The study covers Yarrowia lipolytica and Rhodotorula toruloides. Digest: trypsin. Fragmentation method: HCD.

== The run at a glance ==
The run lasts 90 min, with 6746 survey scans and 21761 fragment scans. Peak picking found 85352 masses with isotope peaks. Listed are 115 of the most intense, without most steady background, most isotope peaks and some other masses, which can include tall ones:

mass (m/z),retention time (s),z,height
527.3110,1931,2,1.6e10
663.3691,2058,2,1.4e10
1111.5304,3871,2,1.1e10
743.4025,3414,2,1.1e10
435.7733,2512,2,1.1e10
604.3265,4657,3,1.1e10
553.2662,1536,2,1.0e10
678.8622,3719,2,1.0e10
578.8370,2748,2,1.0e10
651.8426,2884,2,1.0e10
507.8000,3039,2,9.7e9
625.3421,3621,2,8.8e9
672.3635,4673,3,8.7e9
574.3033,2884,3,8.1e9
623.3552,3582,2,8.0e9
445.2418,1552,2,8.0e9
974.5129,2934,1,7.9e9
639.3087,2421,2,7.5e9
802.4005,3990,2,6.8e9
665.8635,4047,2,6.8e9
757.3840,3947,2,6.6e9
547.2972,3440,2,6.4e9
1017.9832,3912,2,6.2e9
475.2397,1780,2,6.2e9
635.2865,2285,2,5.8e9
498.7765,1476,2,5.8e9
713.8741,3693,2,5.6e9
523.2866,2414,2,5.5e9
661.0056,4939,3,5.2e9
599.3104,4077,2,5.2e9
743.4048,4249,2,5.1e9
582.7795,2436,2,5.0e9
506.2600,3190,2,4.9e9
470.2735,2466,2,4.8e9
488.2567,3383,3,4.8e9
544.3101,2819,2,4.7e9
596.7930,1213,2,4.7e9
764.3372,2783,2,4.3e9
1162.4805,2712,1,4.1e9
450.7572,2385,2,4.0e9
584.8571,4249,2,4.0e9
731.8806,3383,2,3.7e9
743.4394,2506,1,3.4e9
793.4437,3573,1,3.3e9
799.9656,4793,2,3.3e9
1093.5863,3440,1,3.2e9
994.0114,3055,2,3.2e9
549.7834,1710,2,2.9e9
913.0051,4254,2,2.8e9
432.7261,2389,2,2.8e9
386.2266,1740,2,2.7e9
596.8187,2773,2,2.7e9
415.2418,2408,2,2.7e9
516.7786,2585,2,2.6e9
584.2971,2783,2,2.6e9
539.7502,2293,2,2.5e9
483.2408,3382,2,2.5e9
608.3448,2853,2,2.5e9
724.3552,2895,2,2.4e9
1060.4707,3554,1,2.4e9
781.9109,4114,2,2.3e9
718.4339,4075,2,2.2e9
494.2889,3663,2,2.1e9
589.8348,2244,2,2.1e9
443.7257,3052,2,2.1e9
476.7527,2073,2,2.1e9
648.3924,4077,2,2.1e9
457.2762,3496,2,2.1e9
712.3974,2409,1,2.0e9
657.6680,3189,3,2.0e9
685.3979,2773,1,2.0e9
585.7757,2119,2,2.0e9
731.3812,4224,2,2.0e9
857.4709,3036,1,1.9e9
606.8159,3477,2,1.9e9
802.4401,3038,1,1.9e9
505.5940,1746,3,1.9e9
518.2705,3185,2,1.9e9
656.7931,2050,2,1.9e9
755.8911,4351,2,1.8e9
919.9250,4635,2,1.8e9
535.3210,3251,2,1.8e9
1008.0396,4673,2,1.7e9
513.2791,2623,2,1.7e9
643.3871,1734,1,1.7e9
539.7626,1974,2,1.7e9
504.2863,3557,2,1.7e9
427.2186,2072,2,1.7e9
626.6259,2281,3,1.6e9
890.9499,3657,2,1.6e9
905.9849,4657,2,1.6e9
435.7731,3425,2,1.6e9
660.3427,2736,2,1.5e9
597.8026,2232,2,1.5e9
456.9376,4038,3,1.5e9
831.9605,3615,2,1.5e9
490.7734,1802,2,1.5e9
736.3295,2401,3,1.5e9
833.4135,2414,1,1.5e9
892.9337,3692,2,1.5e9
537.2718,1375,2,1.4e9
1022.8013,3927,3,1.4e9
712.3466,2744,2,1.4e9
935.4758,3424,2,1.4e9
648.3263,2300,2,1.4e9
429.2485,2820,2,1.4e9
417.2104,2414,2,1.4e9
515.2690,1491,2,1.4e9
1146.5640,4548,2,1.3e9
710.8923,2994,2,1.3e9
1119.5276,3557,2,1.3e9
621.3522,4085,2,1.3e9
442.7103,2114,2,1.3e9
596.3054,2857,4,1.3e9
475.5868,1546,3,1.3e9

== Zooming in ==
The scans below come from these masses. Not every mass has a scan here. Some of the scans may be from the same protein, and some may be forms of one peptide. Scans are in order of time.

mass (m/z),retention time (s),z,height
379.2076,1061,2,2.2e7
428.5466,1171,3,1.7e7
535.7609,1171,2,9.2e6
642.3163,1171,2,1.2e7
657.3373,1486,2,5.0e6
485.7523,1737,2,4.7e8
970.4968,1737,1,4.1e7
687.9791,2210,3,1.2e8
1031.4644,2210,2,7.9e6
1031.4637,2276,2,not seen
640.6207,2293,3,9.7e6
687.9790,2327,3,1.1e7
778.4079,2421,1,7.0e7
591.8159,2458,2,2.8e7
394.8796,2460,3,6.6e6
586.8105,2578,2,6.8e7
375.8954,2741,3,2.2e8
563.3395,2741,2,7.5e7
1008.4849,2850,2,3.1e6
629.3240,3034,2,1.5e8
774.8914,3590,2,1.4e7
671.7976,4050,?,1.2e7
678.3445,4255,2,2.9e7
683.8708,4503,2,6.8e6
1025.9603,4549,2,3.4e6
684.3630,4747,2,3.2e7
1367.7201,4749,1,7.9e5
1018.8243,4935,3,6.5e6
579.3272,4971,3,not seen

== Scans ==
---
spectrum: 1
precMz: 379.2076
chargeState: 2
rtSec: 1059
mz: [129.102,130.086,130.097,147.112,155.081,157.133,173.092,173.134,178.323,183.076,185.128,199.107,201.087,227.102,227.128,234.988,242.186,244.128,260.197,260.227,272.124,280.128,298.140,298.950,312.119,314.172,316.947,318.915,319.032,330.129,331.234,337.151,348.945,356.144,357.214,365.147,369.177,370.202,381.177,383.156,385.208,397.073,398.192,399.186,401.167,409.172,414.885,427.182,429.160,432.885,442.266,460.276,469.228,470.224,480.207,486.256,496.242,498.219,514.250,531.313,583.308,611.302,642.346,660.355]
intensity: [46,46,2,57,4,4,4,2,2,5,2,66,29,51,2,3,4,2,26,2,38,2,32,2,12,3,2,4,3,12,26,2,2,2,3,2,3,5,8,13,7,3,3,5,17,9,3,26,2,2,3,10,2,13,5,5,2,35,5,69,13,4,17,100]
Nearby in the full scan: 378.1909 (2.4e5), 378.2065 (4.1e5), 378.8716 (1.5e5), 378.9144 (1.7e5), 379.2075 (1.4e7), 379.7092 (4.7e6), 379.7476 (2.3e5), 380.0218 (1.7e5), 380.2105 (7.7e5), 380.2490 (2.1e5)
Peptide: PEAEAIK
Confidence: uncertain, 50%
Alternatives: PEAEALK (uncertain, 50%)
The I/L forms fit the peaks equally well.
From: Large ribosomal subunit protein uL10 (FGENESH: predicted gene_2.252, A0A0K3C9A2)
Matched peaks for the leading candidate:
- 129.102: y1-H2O
- 130.086: y1-NH3
- 147.112: y1
- 157.133: int AI-CO
- 173.092: int EA-CO
- 183.076: int EA-H2O
- 185.128: int AI
- 199.107: a2
- 201.087: int EA
- 227.102: b2
- 242.186: y2-H2O
- 260.197: y2
- 272.124: int AEA
- 280.128: b3-H2O
- 298.140: b3
- 312.119: int EAE-H2O
- 314.172: int EAI
- 330.129: int EAE
- 331.234: y3
- 370.202: p-H2O^2
- 385.208: int AEAI
- 399.186: a4
- 401.167: int EAEA
- 409.172: b4-H2O
- 427.182: b4
- 442.266: y4-H2O
- 460.276: y4
- 470.224: a5
- 480.207: b5-H2O
- 498.219: b5
- 531.313: y5
- 583.308: a6
- 611.302: b6
- 642.346: y6-H2O
- 660.355: y6

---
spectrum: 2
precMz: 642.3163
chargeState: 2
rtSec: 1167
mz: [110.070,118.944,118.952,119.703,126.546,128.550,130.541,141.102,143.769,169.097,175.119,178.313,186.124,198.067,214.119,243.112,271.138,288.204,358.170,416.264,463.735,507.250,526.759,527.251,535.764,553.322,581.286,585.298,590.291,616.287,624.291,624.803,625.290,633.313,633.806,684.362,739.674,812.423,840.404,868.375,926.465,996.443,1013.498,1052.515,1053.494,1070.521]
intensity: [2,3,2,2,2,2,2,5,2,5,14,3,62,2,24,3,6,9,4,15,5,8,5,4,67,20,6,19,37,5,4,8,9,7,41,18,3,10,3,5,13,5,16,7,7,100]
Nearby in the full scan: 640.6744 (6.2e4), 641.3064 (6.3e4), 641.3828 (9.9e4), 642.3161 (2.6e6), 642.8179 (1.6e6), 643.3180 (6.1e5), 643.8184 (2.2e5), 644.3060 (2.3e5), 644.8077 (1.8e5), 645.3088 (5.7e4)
Peptide: NVGSNQMHQIR
Confidence: secure, 99%
From: Large ribosomal subunit protein uL10 (FGENESH: predicted gene_2.252, A0A0K3C9A2)
Matched peaks:
- 110.070: imm(H)
- 175.119: y1
- 186.124: a2
- 214.119: b2
- 271.138: b3
- 288.204: y2
- 358.170: b4
- 416.264: y3
- 463.735: y7^2
- 507.250: y8^2
- 526.759: y9-H2O^2
- 527.251: y9-NH3^2
- 535.764: y9^2
- 553.322: y4
- 585.298: y10^2
- 633.313: p-H2O^2
- 633.806: p-NH3^2
- 684.362: y5
- 812.423: y6
- 868.375: b8
- 926.465: y7
- 996.443: b9
- 1013.498: y8
- 1052.515: y9-H2O
- 1053.494: y9-NH3
- 1070.521: y9

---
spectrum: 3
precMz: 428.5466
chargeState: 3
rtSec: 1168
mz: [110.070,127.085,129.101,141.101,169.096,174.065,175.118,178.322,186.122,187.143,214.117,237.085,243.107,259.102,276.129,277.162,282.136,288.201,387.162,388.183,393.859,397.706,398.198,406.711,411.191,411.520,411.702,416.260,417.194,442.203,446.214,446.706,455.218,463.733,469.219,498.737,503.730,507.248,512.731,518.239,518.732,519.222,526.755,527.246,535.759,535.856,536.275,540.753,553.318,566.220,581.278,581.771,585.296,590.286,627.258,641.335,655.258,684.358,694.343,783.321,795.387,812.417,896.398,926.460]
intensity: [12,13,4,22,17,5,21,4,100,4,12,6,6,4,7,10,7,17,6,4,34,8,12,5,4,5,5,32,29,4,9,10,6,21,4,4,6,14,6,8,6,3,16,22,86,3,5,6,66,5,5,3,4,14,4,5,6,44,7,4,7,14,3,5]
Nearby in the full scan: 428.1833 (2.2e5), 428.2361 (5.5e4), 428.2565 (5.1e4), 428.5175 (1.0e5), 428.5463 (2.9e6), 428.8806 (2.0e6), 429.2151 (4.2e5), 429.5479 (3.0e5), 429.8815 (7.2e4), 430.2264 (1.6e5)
Same neutral mass as scan 2, in a different charge state and at about the same time. Recurring here: scan 2's y4, y5, y6, y7, y7^2, y8^2, y9^2 and y10^2.
Peptide: NVGSNQMHQIR
Confidence: secure, 99%
From: Large ribosomal subunit protein uL10 (FGENESH: predicted gene_2.252, A0A0K3C9A2)
Matched peaks:
- 110.070: imm(H)
- 175.118: y1
- 186.122: a2
- 214.117: b2
- 243.107: int NQ
- 259.102: int GSN
- 277.162: y4^2
- 288.201: y2
- 387.162: int GSNQ
- 398.198: y6-NH3^2
- 406.711: y6^2
- 416.260: y3
- 455.218: y7-NH3^2
- 463.733: y7^2
- 498.737: y8-NH3^2
- 507.248: y8^2
- 526.755: y9-H2O^2
- 527.246: y9-NH3^2
- 535.759: y9^2
- 553.318: y4
- 585.296: y10^2
- 684.358: y5
- 795.387: y6-NH3
- 812.417: y6
- 926.460: y7

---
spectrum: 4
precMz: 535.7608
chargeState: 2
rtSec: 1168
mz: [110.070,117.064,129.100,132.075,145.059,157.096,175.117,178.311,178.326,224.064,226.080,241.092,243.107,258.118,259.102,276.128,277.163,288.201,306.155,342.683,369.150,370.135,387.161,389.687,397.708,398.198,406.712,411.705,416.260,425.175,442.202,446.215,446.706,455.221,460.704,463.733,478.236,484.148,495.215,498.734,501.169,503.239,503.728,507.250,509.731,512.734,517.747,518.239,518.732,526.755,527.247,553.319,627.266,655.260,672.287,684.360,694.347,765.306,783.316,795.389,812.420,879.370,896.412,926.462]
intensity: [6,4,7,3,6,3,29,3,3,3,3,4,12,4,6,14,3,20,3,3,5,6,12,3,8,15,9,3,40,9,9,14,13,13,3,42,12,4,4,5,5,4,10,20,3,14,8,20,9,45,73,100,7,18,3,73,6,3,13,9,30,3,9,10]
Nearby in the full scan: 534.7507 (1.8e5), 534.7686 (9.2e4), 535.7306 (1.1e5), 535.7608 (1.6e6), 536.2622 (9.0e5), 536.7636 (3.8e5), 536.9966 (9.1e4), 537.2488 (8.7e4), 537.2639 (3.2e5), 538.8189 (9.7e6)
Compared with scan 3, the neutral mass is about 213.11 Da lighter. The two peak together, so the shorter may have broken off the longer in the ion source. Shared peaks include scan 3's y4, y4^2, y5, y6, y6^2, y7, y7^2 and y8^2.
Peptide: GSNQMHQIR
Confidence: secure, 99%
From: Large ribosomal subunit protein uL10 (FGENESH: predicted gene_2.252, A0A0K3C9A2)
Matched peaks:
- 110.070: imm(H)
- 117.064: a2
- 145.059: b2
- 175.117: y1
- 241.092: b3-H2O
- 243.107: int NQ
- 259.102: b3
- 277.163: y4^2
- 288.201: y2
- 342.683: y5^2
- 369.150: b4-H2O
- 370.135: b4-NH3
- 387.161: b4
- 398.198: y6-NH3^2
- 406.712: y6^2
- 416.260: y3
- 455.221: y7-NH3^2
- 463.733: y7^2
- 498.734: y8-NH3^2
- 501.169: b5-NH3
- 507.250: y8^2
- 526.755: p-H2O^2
- 527.247: p-NH3^2
- 553.319: y4
- 627.266: a6
- 655.260: b6
- 684.360: y5
- 765.306: b7-H2O
- 783.316: b7
- 795.389: y6-NH3
- 812.420: y6
- 879.370: b8-NH3
- 926.462: y7

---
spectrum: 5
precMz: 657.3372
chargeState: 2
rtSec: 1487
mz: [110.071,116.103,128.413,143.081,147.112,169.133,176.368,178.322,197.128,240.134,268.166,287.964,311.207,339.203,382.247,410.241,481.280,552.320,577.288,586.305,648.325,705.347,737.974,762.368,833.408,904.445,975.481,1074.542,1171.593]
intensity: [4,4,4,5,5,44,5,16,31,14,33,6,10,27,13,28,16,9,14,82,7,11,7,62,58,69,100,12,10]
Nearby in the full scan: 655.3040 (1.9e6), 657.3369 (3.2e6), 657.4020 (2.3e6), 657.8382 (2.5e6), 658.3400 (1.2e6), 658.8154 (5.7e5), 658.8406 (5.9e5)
Peptide: AAPVAAAGGAAEETK
Confidence: secure, 99%
From: Large ribosomal subunit protein uL10 (FGENESH: predicted gene_2.252, A0A0K3C9A2)
Matched peaks:
- 143.081: b2
- 147.112: y1
- 169.133: int PV-CO
- 197.128: int PV
- 240.134: b3
- 268.166: int APV
- 339.203: b4
- 382.247: a5
- 410.241: b5
- 481.280: b6
- 552.320: b7
- 577.288: y5
- 586.305: y13^2
- 648.325: y6
- 705.347: y7
- 762.368: y8
- 833.408: y9
- 904.445: y10
- 975.481: y11
- 1074.542: y12
- 1171.593: y13

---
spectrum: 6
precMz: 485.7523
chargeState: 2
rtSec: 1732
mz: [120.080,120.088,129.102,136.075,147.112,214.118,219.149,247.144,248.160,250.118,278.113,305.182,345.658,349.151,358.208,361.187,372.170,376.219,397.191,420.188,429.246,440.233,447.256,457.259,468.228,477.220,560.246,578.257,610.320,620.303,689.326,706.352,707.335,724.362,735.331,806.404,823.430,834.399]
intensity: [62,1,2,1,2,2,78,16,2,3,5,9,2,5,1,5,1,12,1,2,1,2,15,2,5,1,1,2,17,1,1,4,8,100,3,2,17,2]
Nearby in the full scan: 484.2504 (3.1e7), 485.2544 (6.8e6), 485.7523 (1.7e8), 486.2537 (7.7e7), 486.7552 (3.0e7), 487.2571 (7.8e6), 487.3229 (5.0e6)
Peptide: FVNYAAGTK
Confidence: secure, 99%
From: BY PROTMAP: gi|472586906|gb|EMS24405.1| survival factor 1 [Rhodosporidium toruloides NP11] gi|647394915|emb|CDR36150.1| RHTO0S01e15368g1_1 [Rhodosporidium toruloides] (FGENESH: predicted gene_1.706, A0A0K3C8N7)
Matched peaks:
- 120.080: imm(F)
- 129.102: y1-H2O
- 136.075: imm(Y)
- 147.112: y1
- 214.118: int VN
- 219.149: a2
- 247.144: b2
- 248.160: y2
- 250.118: int NY-CO
- 278.113: int NY
- 305.182: y3
- 349.151: int NYA
- 358.208: y4-H2O
- 361.187: b3
- 376.219: y4
- 420.188: int NYAA
- 429.246: y5-H2O
- 447.256: y5
- 578.257: b5-NH3
- 610.320: y6
- 706.352: y7-H2O
- 707.335: y7-NH3
- 724.362: y7
- 806.404: y8-NH3
- 823.430: y8

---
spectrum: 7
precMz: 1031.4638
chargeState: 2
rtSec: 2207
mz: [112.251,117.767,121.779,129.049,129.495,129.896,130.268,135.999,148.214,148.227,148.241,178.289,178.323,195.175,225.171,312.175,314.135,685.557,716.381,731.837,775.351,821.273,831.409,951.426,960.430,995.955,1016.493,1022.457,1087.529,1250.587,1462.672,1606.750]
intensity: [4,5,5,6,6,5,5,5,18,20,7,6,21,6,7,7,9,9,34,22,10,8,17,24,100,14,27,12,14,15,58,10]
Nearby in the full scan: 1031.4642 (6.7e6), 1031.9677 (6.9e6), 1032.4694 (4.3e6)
Peptide: AAPTDGSPDYAGGADGYAIHR
Confidence: secure, 99%
From: BY PROTMAP: gi|472586906|gb|EMS24405.1| survival factor 1 [Rhodosporidium toruloides NP11] gi|647394915|emb|CDR36150.1| RHTO0S01e15368g1_1 [Rhodosporidium toruloides] (FGENESH: predicted gene_1.706, A0A0K3C8N7)
Matched peaks:
- 312.175: y2
- 314.135: int PTD
- 716.381: y6
- 731.837: y14^2
- 775.351: y15^2
- 831.409: y7
- 951.426: y19-H2O^2
- 960.430: y19^2
- 995.955: y20^2
- 1016.493: y10
- 1022.457: p-H2O^2
- 1087.529: y11
- 1250.587: y12
- 1462.672: y14

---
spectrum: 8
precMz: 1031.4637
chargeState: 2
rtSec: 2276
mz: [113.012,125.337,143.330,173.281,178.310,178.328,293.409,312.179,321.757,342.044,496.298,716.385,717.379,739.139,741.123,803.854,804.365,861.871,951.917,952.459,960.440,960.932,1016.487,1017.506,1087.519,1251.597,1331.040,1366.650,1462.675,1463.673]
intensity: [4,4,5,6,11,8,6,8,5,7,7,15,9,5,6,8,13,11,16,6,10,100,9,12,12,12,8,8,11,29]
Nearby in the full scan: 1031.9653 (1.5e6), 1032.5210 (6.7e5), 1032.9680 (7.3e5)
The same precursor as scan 7. Recurring here: that scan's y2, y6, y10, y11, y14 and y19^2.
Peptide: AAPTDGSPDYAGGADGYAIHR
Confidence: probable, 90%
From: BY PROTMAP: gi|472586906|gb|EMS24405.1| survival factor 1 [Rhodosporidium toruloides NP11] gi|647394915|emb|CDR36150.1| RHTO0S01e15368g1_1 [Rhodosporidium toruloides] (FGENESH: predicted gene_1.706, A0A0K3C8N7)
Matched peaks:
- 312.179: y2
- 496.298: y4
- 716.385: y6
- 803.854: y16^2
- 951.917: y19-NH3^2
- 960.440: y19^2
- 1016.487: y10
- 1087.519: y11
- 1462.675: y14

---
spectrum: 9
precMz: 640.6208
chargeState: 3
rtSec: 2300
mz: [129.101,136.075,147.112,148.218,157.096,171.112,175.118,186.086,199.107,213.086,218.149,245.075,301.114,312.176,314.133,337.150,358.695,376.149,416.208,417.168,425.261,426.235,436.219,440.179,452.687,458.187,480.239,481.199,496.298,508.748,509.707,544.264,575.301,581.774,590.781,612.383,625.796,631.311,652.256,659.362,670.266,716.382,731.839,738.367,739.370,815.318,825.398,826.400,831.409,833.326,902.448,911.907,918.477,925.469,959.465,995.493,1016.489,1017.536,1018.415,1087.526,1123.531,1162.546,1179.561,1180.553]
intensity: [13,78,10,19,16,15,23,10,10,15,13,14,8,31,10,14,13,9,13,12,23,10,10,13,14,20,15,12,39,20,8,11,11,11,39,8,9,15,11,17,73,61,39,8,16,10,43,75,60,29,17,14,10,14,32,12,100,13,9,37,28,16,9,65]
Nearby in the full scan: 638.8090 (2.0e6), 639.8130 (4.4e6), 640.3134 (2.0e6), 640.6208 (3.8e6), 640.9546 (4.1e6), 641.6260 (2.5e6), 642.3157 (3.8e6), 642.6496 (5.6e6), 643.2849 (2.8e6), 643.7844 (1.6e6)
Relative to scan 8, this peptide measures about 142.07 Da lighter. The peaks in common include that scan's y2, y4, y6, y10 and y11.
Peptide: PTDGSPDYAGGADGYAIHR
Confidence: secure, 99%
From: BY PROTMAP: gi|472586906|gb|EMS24405.1| survival factor 1 [Rhodosporidium toruloides NP11] gi|647394915|emb|CDR36150.1| RHTO0S01e15368g1_1 [Rhodosporidium toruloides] (FGENESH: predicted gene_1.706, A0A0K3C8N7)
Matched peaks:
- 136.075: imm(Y)
- 171.112: a2
- 175.118: y1
- 186.086: int AGG
- 199.107: b2
- 213.086: int PD
- 301.114: int GGAD
- 312.176: y2
- 314.133: b3
- 358.695: y6^2
- 376.149: int PDY
- 416.208: y7^2
- 425.261: y3
- 440.179: b5-H2O
- 458.187: b5
- 480.239: y9^2
- 496.298: y4
- 508.748: y10^2
- 544.264: y11^2
- 625.796: y12^2
- 652.256: b7-H2O
- 659.362: y5
- 670.266: b7
- 716.382: y6
- 731.839: y14^2
- 815.318: b8-H2O
- 831.409: y7
- 833.326: b8
- 902.448: y8
- 911.907: y18^2
- 959.465: y9
- 1016.489: y10
- 1018.415: b11
- 1087.526: y11

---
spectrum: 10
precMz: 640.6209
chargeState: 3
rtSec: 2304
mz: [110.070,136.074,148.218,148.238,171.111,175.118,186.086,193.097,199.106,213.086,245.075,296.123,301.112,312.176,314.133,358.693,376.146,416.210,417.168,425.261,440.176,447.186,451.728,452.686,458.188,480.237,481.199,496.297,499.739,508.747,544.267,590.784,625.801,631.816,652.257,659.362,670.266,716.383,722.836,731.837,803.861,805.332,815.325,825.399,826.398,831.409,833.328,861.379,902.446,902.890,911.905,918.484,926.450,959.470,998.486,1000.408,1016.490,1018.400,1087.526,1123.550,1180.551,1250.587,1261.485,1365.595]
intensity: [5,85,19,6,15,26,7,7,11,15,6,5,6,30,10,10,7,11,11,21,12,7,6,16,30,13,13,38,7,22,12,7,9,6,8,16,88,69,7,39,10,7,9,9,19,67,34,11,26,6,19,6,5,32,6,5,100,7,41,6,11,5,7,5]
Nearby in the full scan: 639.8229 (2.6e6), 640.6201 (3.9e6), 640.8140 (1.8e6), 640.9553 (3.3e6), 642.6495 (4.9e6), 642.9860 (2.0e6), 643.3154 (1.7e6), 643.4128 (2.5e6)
The same precursor as scan 9 and at about the same time. Shared peaks include that scan's y9^2, y10, y10^2, y11, y11^2, y12^2, y14^2 and y18^2.
Peptide: PTDGSPDYAGGADGYAIHR
Confidence: secure, 99%
From: BY PROTMAP: gi|472586906|gb|EMS24405.1| survival factor 1 [Rhodosporidium toruloides NP11] gi|647394915|emb|CDR36150.1| RHTO0S01e15368g1_1 [Rhodosporidium toruloides] (FGENESH: predicted gene_1.706, A0A0K3C8N7)
Matched peaks:
- 110.070: imm(H)
- 136.074: imm(Y)
- 171.111: a2
- 175.118: y1
- 186.086: int AGG
- 199.106: b2
- 213.086: int PD
- 296.123: b3-H2O
- 301.112: int GGAD
- 312.176: y2
- 314.133: b3
- 358.693: y6^2
- 376.146: int PDY
- 416.210: y7^2
- 425.261: y3
- 440.176: b5-H2O
- 447.186: int PDYA
- 451.728: y8^2
- 458.188: b5
- 480.237: y9^2
- 496.297: y4
- 499.739: y10-H2O^2
- 508.747: y10^2
- 544.267: y11^2
- 625.801: y12^2
- 652.257: b7-H2O
- 659.362: y5
- 670.266: b7
- 716.383: y6
- 722.836: y14-H2O^2
- 731.837: y14^2
- 803.861: y16^2
- 805.332: a8
- 815.325: b8-H2O
- 831.409: y7
- 833.328: b8
- 861.379: y17^2
- 902.446: y8
- 902.890: y18-H2O^2
- 911.905: y18^2
- 959.470: y9
- 998.486: y10-H2O
- 1000.408: b11-H2O
- 1016.490: y10
- 1018.400: b11
- 1087.526: y11
- 1250.587: y12
- 1261.485: b14

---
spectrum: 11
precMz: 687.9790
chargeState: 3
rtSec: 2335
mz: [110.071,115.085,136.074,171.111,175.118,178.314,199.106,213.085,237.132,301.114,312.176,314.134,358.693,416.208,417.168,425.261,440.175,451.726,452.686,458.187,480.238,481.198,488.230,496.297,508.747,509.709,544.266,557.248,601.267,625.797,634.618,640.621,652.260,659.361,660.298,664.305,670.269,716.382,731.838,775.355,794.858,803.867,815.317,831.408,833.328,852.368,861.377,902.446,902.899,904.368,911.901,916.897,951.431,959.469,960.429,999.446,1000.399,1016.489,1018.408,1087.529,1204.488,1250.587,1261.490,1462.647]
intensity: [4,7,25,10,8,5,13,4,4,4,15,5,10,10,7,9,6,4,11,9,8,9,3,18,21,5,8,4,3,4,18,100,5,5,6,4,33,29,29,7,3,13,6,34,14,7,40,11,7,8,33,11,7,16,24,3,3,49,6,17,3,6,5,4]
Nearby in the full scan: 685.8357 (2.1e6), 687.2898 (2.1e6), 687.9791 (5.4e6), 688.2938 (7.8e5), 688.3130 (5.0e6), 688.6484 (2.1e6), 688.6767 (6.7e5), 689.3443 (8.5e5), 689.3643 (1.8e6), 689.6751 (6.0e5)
Same neutral mass as scan 7, in a different charge state, but 2 min later. Shared peaks include scan 7's y6, y7, y10, y11, y12, y14^2, y15^2 and y19^2.
Peptide: AAPTDGSPDYAGGADGYAIHR
Confidence: secure, 99%
From: BY PROTMAP: gi|472586906|gb|EMS24405.1| survival factor 1 [Rhodosporidium toruloides NP11] gi|647394915|emb|CDR36150.1| RHTO0S01e15368g1_1 [Rhodosporidium toruloides] (FGENESH: predicted gene_1.706, A0A0K3C8N7)
Matched peaks:
- 110.071: imm(H)
- 115.085: a2
- 136.074: imm(Y)
- 171.111: int PT-CO
- 175.118: y1
- 199.106: int PT
- 213.085: int PD
- 301.114: int GGAD
- 312.176: y2
- 314.134: int PTD
- 358.693: y6^2
- 416.208: y7^2
- 425.261: y3
- 451.726: y8^2
- 458.187: int PTDGS
- 480.238: y9^2
- 496.297: y4
- 508.747: y10^2
- 544.266: y11^2
- 625.797: y12^2
- 640.621: y19^3
- 659.361: y5
- 716.382: y6
- 731.838: y14^2
- 775.355: y15^2
- 794.858: y16-H2O^2
- 803.867: y16^2
- 831.408: y7
- 852.368: y17-H2O^2
- 861.377: y17^2
- 902.446: y8
- 902.899: y18-H2O^2
- 911.901: y18^2
- 959.469: y9
- 960.429: y19^2
- 1016.489: y10
- 1087.529: y11
- 1250.587: y12

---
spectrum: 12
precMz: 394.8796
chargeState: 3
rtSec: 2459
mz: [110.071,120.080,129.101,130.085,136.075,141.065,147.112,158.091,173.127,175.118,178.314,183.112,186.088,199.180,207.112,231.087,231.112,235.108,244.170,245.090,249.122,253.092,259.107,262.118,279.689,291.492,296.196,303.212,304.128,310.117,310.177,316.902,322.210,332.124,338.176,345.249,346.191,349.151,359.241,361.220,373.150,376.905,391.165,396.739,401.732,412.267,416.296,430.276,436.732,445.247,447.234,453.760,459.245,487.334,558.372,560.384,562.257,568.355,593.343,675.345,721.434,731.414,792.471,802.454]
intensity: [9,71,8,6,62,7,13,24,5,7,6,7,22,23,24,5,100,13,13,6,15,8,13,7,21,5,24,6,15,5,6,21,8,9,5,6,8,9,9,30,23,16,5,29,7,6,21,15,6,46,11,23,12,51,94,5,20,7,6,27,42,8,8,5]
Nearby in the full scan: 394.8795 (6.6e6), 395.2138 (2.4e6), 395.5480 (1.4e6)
Peptide: EFNAYAALRK
Confidence: secure, 99%
From: BY PROTMAP: gi|472587440|gb|EMS24939.1| 60S ribosomal protein l13 [Rhodosporidium toruloides NP11] (FGENESH: predicted gene_2.717, A0A0K3CAL3)
Matched peaks:
- 120.080: imm(F)
- 129.101: y1-H2O
- 130.085: y1-NH3
- 136.075: imm(Y)
- 147.112: y1
- 158.091: int NA-CO
- 186.088: int NA
- 207.112: int AY-CO
- 235.108: int AY
- 244.170: y4^2
- 249.122: a2
- 259.107: b2-H2O
- 262.118: int FN
- 279.689: y5^2
- 303.212: y2
- 349.151: int NAY
- 361.220: y6^2
- 373.150: b3-H2O
- 396.739: y7^2
- 412.267: int AALR
- 416.296: y3
- 445.247: y8-NH3^2
- 453.760: y8^2
- 487.334: y4
- 558.372: y5
- 721.434: y6
- 792.471: y7

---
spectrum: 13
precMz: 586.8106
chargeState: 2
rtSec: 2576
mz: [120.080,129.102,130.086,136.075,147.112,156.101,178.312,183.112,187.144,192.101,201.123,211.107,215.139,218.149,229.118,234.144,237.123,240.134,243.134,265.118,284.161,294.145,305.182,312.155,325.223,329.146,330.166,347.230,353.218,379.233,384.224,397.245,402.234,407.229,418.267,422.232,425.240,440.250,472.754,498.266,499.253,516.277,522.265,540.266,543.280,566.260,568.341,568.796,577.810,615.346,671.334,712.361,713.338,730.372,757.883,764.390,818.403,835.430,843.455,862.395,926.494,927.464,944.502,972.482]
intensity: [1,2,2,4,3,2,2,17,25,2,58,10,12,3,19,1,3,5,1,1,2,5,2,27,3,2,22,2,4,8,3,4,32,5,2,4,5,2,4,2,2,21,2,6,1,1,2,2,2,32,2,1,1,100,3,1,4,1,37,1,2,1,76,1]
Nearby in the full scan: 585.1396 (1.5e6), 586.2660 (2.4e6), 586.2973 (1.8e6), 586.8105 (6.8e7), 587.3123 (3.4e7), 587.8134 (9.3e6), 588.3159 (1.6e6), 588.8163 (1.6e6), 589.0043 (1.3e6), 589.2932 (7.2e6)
Peptide: EVTLDVNPSAK
Confidence: secure, 99%
From: ABC transporter (AAT19DRAFT_14111, A0A2T0AAR4)
Matched peaks:
- 129.102: y1-H2O
- 130.086: y1-NH3
- 147.112: y1
- 187.144: int TL-CO
- 201.123: a2
- 211.107: b2-H2O
- 215.139: int TL
- 218.149: y2
- 229.118: b2
- 305.182: y3
- 312.155: b3-H2O
- 329.146: int DVN
- 330.166: b3
- 384.224: y4-H2O
- 402.234: y4
- 422.232: y8^2
- 425.240: b4-H2O
- 472.754: y9^2
- 498.266: y5-H2O
- 499.253: y5-NH3
- 516.277: y5
- 540.266: b5-H2O
- 577.810: p-H2O^2
- 615.346: y6
- 712.361: y7-H2O
- 730.372: y7
- 843.455: y8
- 926.494: y9-H2O
- 944.502: y9

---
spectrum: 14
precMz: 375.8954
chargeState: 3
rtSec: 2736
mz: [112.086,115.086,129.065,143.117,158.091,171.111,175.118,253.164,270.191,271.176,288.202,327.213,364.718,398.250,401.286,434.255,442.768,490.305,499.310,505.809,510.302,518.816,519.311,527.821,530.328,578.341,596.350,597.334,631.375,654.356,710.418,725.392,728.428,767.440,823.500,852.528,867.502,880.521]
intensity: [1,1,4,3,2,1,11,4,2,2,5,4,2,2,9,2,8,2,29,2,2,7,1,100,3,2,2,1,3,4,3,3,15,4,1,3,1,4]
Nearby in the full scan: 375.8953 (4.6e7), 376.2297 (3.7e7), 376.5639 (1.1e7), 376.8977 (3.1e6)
Peptide: AGLRPTELLR
Confidence: secure, 99%
From: BY PROTMAP: gi|472587440|gb|EMS24939.1| 60S ribosomal protein l13 [Rhodosporidium toruloides NP11] (FGENESH: predicted gene_2.717, A0A0K3CAL3)
Matched peaks:
- 112.086: imm(R-NH3)
- 129.065: b2
- 143.117: int GL-CO
- 158.091: y1-NH3
- 171.111: int GL
- 175.118: y1
- 270.191: y2-H2O
- 271.176: y2-NH3
- 288.202: y2
- 327.213: int GLR
- 364.718: y6^2
- 398.250: b4
- 401.286: y3
- 434.255: y7-NH3^2
- 442.768: y7^2
- 490.305: y8-H2O^2
- 499.310: y8^2
- 518.816: y9-H2O^2
- 519.311: y9-NH3^2
- 527.821: y9^2
- 530.328: y4
- 578.341: b6-H2O
- 596.350: b6
- 631.375: y5
- 710.418: y6-H2O
- 725.392: b7
- 728.428: y6
- 867.502: y7-NH3

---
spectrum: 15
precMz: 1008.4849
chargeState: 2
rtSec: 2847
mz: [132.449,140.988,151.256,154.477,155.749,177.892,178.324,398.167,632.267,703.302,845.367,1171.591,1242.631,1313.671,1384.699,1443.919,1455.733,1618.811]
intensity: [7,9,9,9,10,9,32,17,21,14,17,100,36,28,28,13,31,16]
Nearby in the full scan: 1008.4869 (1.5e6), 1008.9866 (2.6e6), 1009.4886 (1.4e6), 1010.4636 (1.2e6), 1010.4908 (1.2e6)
Peptide: NPDAYAAAAPVAAAGGAAEETK
Confidence: probable, 90%
From: Large ribosomal subunit protein uL10 (FGENESH: predicted gene_2.252, A0A0K3C9A2)
Matched peaks:
- 398.167: b4
- 632.267: b6
- 703.302: b7
- 845.367: b9
- 1171.591: y13
- 1242.631: y14
- 1313.671: y15
- 1384.699: y16
- 1455.733: y17
- 1618.811: y18

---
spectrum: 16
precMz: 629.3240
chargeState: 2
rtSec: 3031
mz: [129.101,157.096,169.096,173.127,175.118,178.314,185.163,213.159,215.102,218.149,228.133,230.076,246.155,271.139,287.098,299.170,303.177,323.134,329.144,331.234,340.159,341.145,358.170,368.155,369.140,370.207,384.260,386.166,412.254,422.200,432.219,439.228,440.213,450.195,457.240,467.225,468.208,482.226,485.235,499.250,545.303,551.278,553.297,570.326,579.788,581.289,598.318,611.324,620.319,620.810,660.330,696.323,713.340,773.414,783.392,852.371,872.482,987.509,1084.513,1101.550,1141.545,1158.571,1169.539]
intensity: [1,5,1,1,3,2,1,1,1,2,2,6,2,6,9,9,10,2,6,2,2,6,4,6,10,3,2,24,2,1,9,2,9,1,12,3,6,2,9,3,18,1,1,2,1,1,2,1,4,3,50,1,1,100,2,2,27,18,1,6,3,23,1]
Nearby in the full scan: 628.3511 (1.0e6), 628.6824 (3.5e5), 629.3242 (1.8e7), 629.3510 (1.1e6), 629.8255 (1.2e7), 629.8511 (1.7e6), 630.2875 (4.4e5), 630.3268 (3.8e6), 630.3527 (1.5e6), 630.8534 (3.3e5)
Peptide: VGNDVIDLEGAR
Confidence: secure, 99%
From: BY PROTMAP: gi|472586906|gb|EMS24405.1| survival factor 1 [Rhodosporidium toruloides NP11] gi|647394915|emb|CDR36150.1| RHTO0S01e15368g1_1 [Rhodosporidium toruloides] (FGENESH: predicted gene_1.706, A0A0K3C8N7)
Matched peaks:
- 129.101: a2
- 157.096: b2
- 175.118: y1
- 185.163: int VI-CO
- 213.159: int VI
- 215.102: int DV
- 230.076: int ND
- 246.155: y2
- 271.139: b3
- 287.098: int GND
- 303.177: y3
- 329.144: int NDV
- 358.170: a4
- 368.155: b4-H2O
- 369.140: b4-NH3
- 386.166: b4
- 432.219: y4
- 457.240: a5
- 467.225: b5-H2O
- 468.208: b5-NH3
- 485.235: b5
- 545.303: y5
- 551.278: y10^2
- 570.326: a6
- 579.788: y11^2
- 581.289: b6-NH3
- 598.318: b6
- 620.319: p-H2O^2
- 620.810: p-NH3^2
- 660.330: y6
- 696.323: b7-NH3
- 713.340: b7
- 773.414: y7
- 872.482: y8
- 987.509: y9
- 1101.550: y10
- 1141.545: y11-NH3
- 1158.571: y11

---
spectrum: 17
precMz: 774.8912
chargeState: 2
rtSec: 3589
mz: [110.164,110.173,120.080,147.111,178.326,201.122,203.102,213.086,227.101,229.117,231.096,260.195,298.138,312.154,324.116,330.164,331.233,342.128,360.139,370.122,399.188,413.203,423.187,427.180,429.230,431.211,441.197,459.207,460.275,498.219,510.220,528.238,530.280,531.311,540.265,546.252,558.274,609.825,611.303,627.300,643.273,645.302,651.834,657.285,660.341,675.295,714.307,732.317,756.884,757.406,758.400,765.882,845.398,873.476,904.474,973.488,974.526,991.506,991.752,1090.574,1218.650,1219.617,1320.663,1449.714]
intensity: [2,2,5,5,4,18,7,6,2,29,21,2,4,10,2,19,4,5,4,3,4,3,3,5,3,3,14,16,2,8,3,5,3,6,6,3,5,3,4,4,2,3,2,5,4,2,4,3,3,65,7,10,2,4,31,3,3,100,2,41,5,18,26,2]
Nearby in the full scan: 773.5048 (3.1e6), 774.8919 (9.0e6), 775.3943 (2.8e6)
Peptide: VETEVSFPEAEAIK
Confidence: secure, 99%
From: Large ribosomal subunit protein uL10 (FGENESH: predicted gene_2.252, A0A0K3C9A2)
Matched peaks:
- 120.080: imm(F)
- 147.111: y1
- 201.122: a2
- 203.102: int ET-CO
- 213.086: int ET-H2O
- 227.101: int PE
- 229.117: b2
- 231.096: int ET
- 260.195: y2
- 298.138: int PEA
- 312.154: b3-H2O
- 330.164: b3
- 331.233: y3
- 342.128: int ETE-H2O
- 360.139: int ETE
- 427.180: int PEAE
- 431.211: a4
- 441.197: b4-H2O
- 459.207: b4
- 460.275: y4
- 498.219: int PEAEA
- 530.280: a5
- 531.311: y5
- 540.265: b5-H2O
- 558.274: b5
- 611.303: int PEAEAI
- 627.300: b6-H2O
- 645.302: b6
- 651.834: y12-H2O^2
- 757.406: y7
- 765.882: p-H2O^2
- 904.474: y8
- 973.488: y9-H2O
- 991.506: y9
- 1090.574: y10
- 1219.617: y11
- 1320.663: y12
- 1449.714: y13

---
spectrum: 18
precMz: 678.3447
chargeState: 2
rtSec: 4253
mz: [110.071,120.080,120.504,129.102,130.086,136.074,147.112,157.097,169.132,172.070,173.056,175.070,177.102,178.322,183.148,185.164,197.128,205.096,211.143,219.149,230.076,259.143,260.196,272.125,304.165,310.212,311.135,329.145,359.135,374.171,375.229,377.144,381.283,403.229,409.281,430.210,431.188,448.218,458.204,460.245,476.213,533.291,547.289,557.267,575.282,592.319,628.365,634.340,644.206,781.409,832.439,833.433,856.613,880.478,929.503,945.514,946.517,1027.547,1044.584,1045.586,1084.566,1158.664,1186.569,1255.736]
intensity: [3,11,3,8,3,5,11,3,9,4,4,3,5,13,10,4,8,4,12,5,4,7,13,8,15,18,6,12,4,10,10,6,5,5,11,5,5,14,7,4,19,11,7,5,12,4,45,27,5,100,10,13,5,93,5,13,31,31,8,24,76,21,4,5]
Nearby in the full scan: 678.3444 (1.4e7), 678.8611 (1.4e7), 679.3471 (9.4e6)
Peptide: GN[Deamidated]VGFVFTSADLK
Confidence: secure, 98%
From: Large ribosomal subunit protein uL10 (FGENESH: predicted gene_2.252, A0A0K3C9A2)
Matched peaks:
- 120.080: imm(F)
- 129.102: y1-H2O
- 130.086: y1-NH3
- 147.112: y1
- 157.097: int VG
- 173.056: b2
- 177.102: int GF-CO
- 205.096: int GF
- 260.196: y2
- 272.125: b3
- 304.165: int VGF
- 311.135: b4-H2O
- 329.145: b4
- 448.218: a5
- 458.204: b5-H2O
- 476.213: b5
- 533.291: y5
- 547.289: a6
- 557.267: b6-H2O
- 575.282: b6
- 592.319: y11^2
- 634.340: y6
- 781.409: y7
- 880.478: y8
- 1027.547: y9
- 1084.566: y10

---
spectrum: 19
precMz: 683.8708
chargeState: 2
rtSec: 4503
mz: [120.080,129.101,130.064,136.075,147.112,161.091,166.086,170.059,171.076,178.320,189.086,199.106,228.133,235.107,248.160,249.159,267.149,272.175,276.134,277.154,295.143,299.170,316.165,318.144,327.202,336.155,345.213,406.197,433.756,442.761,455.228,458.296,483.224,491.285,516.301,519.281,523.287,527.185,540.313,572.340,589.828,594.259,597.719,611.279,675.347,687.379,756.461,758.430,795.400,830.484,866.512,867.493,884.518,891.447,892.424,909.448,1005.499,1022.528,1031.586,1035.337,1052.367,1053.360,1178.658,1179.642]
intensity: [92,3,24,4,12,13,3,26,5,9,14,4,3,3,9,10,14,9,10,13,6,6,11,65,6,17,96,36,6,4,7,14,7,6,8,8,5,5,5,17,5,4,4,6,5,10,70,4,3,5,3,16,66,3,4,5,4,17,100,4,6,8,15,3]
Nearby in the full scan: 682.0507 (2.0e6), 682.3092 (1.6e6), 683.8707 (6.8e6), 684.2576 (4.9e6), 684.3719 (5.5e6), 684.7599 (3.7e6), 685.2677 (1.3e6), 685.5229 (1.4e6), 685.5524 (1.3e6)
Peptide: TSFFQALNIPTK
Confidence: secure, 99%
From: Large ribosomal subunit protein uL10 (FGENESH: predicted gene_2.252, A0A0K3C9A2)
Matched peaks:
- 120.080: imm(F)
- 129.101: y1-H2O
- 147.112: y1
- 161.091: a2
- 171.076: b2-H2O
- 189.086: b2
- 199.106: int PT
- 228.133: int LN
- 235.107: int SF
- 248.160: y2
- 267.149: int FF-CO
- 276.134: int FQ
- 295.143: int FF
- 299.170: int ALN
- 318.144: b3-H2O
- 327.202: y3-H2O
- 336.155: b3
- 345.213: y3
- 433.756: y8-H2O^2
- 442.761: y8^2
- 455.228: a4
- 458.296: y4
- 483.224: b4
- 516.301: y9^2
- 572.340: y5
- 589.828: y10^2
- 594.259: b5-NH3
- 611.279: b5
- 675.347: p-NH3^2
- 756.461: y7
- 795.400: b7
- 866.512: y8-H2O
- 867.493: y8-NH3
- 884.518: y8
- 891.447: b8-H2O
- 892.424: b8-NH3
- 909.448: b8
- 1005.499: b9-NH3
- 1022.528: b9
- 1031.586: y9
- 1178.658: y10

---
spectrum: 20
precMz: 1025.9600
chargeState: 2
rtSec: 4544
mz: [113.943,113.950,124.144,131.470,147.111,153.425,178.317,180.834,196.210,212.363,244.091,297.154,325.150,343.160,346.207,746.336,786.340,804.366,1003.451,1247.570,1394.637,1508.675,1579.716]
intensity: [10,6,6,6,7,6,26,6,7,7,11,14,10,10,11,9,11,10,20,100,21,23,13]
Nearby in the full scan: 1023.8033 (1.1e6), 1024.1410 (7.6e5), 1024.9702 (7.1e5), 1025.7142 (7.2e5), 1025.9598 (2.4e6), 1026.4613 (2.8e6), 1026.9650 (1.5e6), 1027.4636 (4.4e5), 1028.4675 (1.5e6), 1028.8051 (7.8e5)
Peptide: ENVEANFPFADAANSC[Nethylmaleimide]VK
Confidence: secure, 99%
From: Putative methyltransferase-domain containing protein (AAT19DRAFT_9455, A0A2T0A283)
Matched peaks:
- 147.111: y1
- 244.091: b2
- 325.150: b3-H2O
- 343.160: b3
- 746.336: y6
- 786.340: b7-H2O
- 1003.451: y9
- 1247.570: y11
- 1394.637: y12
- 1508.675: y13
- 1579.716: y14

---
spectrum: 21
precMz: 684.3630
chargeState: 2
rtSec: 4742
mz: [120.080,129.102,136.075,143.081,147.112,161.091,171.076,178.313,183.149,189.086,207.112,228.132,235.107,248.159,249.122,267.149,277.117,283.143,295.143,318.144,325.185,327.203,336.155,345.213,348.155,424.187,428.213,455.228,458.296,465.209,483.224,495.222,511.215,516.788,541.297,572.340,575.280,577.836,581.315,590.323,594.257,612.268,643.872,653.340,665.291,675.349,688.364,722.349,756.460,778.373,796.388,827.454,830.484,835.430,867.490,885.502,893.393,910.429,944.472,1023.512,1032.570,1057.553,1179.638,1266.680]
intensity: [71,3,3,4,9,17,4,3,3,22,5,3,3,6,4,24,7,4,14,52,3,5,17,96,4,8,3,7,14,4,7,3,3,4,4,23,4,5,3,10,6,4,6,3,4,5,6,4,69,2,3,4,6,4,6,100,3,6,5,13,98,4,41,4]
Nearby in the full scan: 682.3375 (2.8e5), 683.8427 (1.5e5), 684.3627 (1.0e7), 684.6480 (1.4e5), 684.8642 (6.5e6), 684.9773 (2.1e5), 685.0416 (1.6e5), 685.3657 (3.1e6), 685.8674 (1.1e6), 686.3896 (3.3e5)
Against scan 19, the neutral mass is about 0.98 Da heavier. The peaks in common include scan 19's b3, b4, y1, y2, y3, y4, y5 and y7. Shifted by that mass: that scan's b5 to 612.268, b7 to 796.388, b8 to 910.429, b9 to 1023.512, y8 to 885.502.
Peptide: TSFFQ[Deamidated]ALNIPTK
Confidence: secure, 99%
From: Large ribosomal subunit protein uL10 (FGENESH: predicted gene_2.252, A0A0K3C9A2)
Matched peaks:
- 120.080: imm(F)
- 129.102: y1-H2O
- 147.112: y1
- 161.091: a2
- 171.076: b2-H2O
- 189.086: b2
- 207.112: int SF-CO
- 228.132: int LN
- 235.107: int SF
- 248.159: y2
- 249.122: int FQ[Deamidated]-CO
- 267.149: int FF-CO
- 277.117: int FQ[Deamidated]
- 295.143: int FF
- 318.144: b3-H2O
- 325.185: int NIP
- 327.203: y3-H2O
- 336.155: b3
- 345.213: y3
- 348.155: int FQ[Deamidated]A
- 424.187: int FFQ[Deamidated]
- 428.213: int Q[Deamidated]ALN
- 455.228: a4
- 458.296: y4
- 465.209: b4-H2O
- 483.224: b4
- 495.222: int FFQ[Deamidated]A
- 511.215: int SFFQ[Deamidated]
- 516.788: y9^2
- 572.340: y5
- 581.315: y10-H2O^2
- 590.323: y10^2
- 594.257: b5-H2O
- 612.268: b5
- 665.291: b6-H2O
- 756.460: y7
- 778.373: b7-H2O
- 796.388: b7
- 867.490: y8-H2O
- 885.502: y8
- 910.429: b8
- 1023.512: b9
- 1032.570: y9
- 1179.638: y10
- 1266.680: y11

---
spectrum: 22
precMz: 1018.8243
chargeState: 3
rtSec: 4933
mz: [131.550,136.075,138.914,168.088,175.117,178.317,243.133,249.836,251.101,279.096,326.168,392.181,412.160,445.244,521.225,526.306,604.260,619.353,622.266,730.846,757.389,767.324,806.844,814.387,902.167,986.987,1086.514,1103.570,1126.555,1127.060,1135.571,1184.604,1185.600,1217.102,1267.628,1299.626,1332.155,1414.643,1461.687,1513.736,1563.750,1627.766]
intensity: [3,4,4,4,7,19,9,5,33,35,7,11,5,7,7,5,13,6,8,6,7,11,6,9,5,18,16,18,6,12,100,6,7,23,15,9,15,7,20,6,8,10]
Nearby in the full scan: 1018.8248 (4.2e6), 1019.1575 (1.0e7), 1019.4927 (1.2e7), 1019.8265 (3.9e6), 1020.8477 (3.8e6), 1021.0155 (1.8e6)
Peptide: DYIETYPSIFVVNVDNVGSNQM[Oxidation]HQIR
Confidence: secure, 99%
From: Large ribosomal subunit protein uL10 (FGENESH: predicted gene_2.252, A0A0K3C9A2)
Matched peaks:
- 136.075: imm(Y)
- 175.117: y1
- 243.133: int IE
- 251.101: a2
- 279.096: b2
- 392.181: b3
- 445.244: int PSIF
- 521.225: b4
- 604.260: b5-H2O
- 622.266: b5
- 767.324: b6-H2O
- 814.387: y14^2
- 986.987: y17^2
- 1086.514: y9
- 1103.570: y20-CH4SO^2
- 1126.555: y20-H2O^2
- 1127.060: y20-NH3^2
- 1135.571: y20^2
- 1217.102: y21^2
- 1267.628: y22^2
- 1299.626: y11
- 1332.155: y23^2
- 1414.643: y12
- 1513.736: y13
- 1627.766: y14

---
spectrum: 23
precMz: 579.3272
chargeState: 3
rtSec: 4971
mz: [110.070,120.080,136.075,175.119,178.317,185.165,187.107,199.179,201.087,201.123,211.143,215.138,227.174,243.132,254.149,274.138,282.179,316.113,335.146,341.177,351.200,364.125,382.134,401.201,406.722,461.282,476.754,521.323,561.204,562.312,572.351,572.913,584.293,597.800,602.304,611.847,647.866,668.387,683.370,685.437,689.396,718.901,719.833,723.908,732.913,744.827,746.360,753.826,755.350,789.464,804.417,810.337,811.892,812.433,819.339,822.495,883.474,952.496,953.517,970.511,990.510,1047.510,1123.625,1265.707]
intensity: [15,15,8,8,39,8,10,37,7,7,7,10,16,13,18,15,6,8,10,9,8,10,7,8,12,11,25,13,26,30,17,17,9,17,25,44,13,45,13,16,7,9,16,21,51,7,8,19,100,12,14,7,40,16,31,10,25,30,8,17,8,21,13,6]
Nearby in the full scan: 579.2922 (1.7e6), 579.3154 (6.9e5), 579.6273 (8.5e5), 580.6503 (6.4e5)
Peptide: GTIEIVSDVHLVIAGGR
Confidence: probable, 85%
Matched peaks:
- 110.070: imm(H)
- 175.119: y1
- 254.149: b3-H2O
- 401.201: b4
- 461.282: y9^2
- 562.312: y11^2
- 572.351: y6
- 611.847: y12^2
- 668.387: y13^2
- 685.437: y7
- 723.908: y14-H2O^2
- 732.913: y14^2
- 789.464: y15^2
- 822.495: y8
- 1123.625: y11

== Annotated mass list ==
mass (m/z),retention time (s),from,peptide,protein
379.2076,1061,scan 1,PEAEAIK (I or L uncertain),Large ribosomal subunit protein uL10 (A0A0K3C9A2)
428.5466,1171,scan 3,NVGSNQMHQIR,Large ribosomal subunit protein uL10 (A0A0K3C9A2)
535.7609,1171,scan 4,GSNQMHQIR,Large ribosomal subunit protein uL10 (A0A0K3C9A2)
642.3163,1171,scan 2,NVGSNQMHQIR,Large ribosomal subunit protein uL10 (A0A0K3C9A2)
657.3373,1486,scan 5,AAPVAAAGGAAEETK,Large ribosomal subunit protein uL10 (A0A0K3C9A2)
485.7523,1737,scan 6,FVNYAAGTK,BY PROTMAP: gi|472586906|gb|EMS24405.1| survival factor 1 [Rhodosporidium toruloides NP11] gi|647394915|emb|CDR36150.1| RHTO0S01e15368g1_1 [Rhodosporidium toruloides] (A0A0K3C8N7)
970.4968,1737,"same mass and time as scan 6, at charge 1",FVNYAAGTK,BY PROTMAP: gi|472586906|gb|EMS24405.1| survival factor 1 [Rhodosporidium toruloides NP11] gi|647394915|emb|CDR36150.1| RHTO0S01e15368g1_1 [Rhodosporidium toruloides] (A0A0K3C8N7)
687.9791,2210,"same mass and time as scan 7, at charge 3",AAPTDGSPDYAGGADGYAIHR,BY PROTMAP: gi|472586906|gb|EMS24405.1| survival factor 1 [Rhodosporidium toruloides NP11] gi|647394915|emb|CDR36150.1| RHTO0S01e15368g1_1 [Rhodosporidium toruloides] (A0A0K3C8N7)
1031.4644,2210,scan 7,AAPTDGSPDYAGGADGYAIHR,BY PROTMAP: gi|472586906|gb|EMS24405.1| survival factor 1 [Rhodosporidium toruloides NP11] gi|647394915|emb|CDR36150.1| RHTO0S01e15368g1_1 [Rhodosporidium toruloides] (A0A0K3C8N7)
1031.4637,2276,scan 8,AAPTDGSPDYAGGADGYAIHR,BY PROTMAP: gi|472586906|gb|EMS24405.1| survival factor 1 [Rhodosporidium toruloides NP11] gi|647394915|emb|CDR36150.1| RHTO0S01e15368g1_1 [Rhodosporidium toruloides] (A0A0K3C8N7)
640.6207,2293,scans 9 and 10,PTDGSPDYAGGADGYAIHR,BY PROTMAP: gi|472586906|gb|EMS24405.1| survival factor 1 [Rhodosporidium toruloides NP11] gi|647394915|emb|CDR36150.1| RHTO0S01e15368g1_1 [Rhodosporidium toruloides] (A0A0K3C8N7)
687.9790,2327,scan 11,AAPTDGSPDYAGGADGYAIHR,BY PROTMAP: gi|472586906|gb|EMS24405.1| survival factor 1 [Rhodosporidium toruloides NP11] gi|647394915|emb|CDR36150.1| RHTO0S01e15368g1_1 [Rhodosporidium toruloides] (A0A0K3C8N7)
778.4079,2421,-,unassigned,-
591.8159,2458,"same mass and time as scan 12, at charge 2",EFNAYAALRK,BY PROTMAP: gi|472587440|gb|EMS24939.1| 60S ribosomal protein l13 [Rhodosporidium toruloides NP11] (A0A0K3CAL3)
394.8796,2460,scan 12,EFNAYAALRK,BY PROTMAP: gi|472587440|gb|EMS24939.1| 60S ribosomal protein l13 [Rhodosporidium toruloides NP11] (A0A0K3CAL3)
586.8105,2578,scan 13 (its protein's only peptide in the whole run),EVTLDVNPSAK,ABC transporter (A0A2T0AAR4) (rests on one peptide)
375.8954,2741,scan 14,AGLRPTELLR,BY PROTMAP: gi|472587440|gb|EMS24939.1| 60S ribosomal protein l13 [Rhodosporidium toruloides NP11] (A0A0K3CAL3)
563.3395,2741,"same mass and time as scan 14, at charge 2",AGLRPTELLR,BY PROTMAP: gi|472587440|gb|EMS24939.1| 60S ribosomal protein l13 [Rhodosporidium toruloides NP11] (A0A0K3CAL3)
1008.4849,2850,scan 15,NPDAYAAAAPVAAAGGAAEETK,Large ribosomal subunit protein uL10 (A0A0K3C9A2)
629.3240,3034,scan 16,VGNDVIDLEGAR,BY PROTMAP: gi|472586906|gb|EMS24405.1| survival factor 1 [Rhodosporidium toruloides NP11] gi|647394915|emb|CDR36150.1| RHTO0S01e15368g1_1 [Rhodosporidium toruloides] (A0A0K3C8N7)
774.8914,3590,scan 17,VETEVSFPEAEAIK,Large ribosomal subunit protein uL10 (A0A0K3C9A2)
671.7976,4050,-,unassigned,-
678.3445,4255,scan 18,GN[Deamidated]VGFVFTSADLK,Large ribosomal subunit protein uL10 (A0A0K3C9A2)
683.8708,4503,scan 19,TSFFQALNIPTK,Large ribosomal subunit protein uL10 (A0A0K3C9A2)
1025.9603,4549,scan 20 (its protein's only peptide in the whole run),ENVEANFPFADAANSC[Nethylmaleimide]VK,Putative methyltransferase-domain containing protein (A0A2T0A283) (rests on one peptide)
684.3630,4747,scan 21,TSFFQ[Deamidated]ALNIPTK,Large ribosomal subunit protein uL10 (A0A0K3C9A2)
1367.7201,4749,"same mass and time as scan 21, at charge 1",TSFFQ[Deamidated]ALNIPTK,Large ribosomal subunit protein uL10 (A0A0K3C9A2)
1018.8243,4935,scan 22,DYIETYPSIFVVNVDNVGSNQM[Oxidation]HQIR,Large ribosomal subunit protein uL10 (A0A0K3C9A2)
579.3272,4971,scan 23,GTIEIVSDVHLVIAGGR,-

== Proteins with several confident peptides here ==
- Scans 1, 2, 3, 4, 5, 15, 17, 18, 19, 21 and 22: 9 peptides of Large ribosomal subunit protein uL10 (FGENESH: predicted gene_2.252, A0A0K3C9A2). These scans cover residues 17-42, 82-94, 133-144, 251-264 and 269-290 of its 347 residues.
- Scans 6, 7, 8, 9, 10, 11 and 16: 4 peptides of BY PROTMAP: gi|472586906|gb|EMS24405.1| survival factor 1 [Rhodosporidium toruloides NP11] gi|647394915|emb|CDR36150.1| RHTO0S01e15368g1_1 [Rhodosporidium toruloides] (FGENESH: predicted gene_1.706, A0A0K3C8N7). These scans cover residues 171-191, 204-215 and 377-385 of its 424 residues.
- Scans 12 and 14: 2 peptides of BY PROTMAP: gi|472587440|gb|EMS24939.1| 60S ribosomal protein l13 [Rhodosporidium toruloides NP11] (FGENESH: predicted gene_2.717, A0A0K3CAL3). These scans cover residues 52-61 and 181-190 of its 217 residues.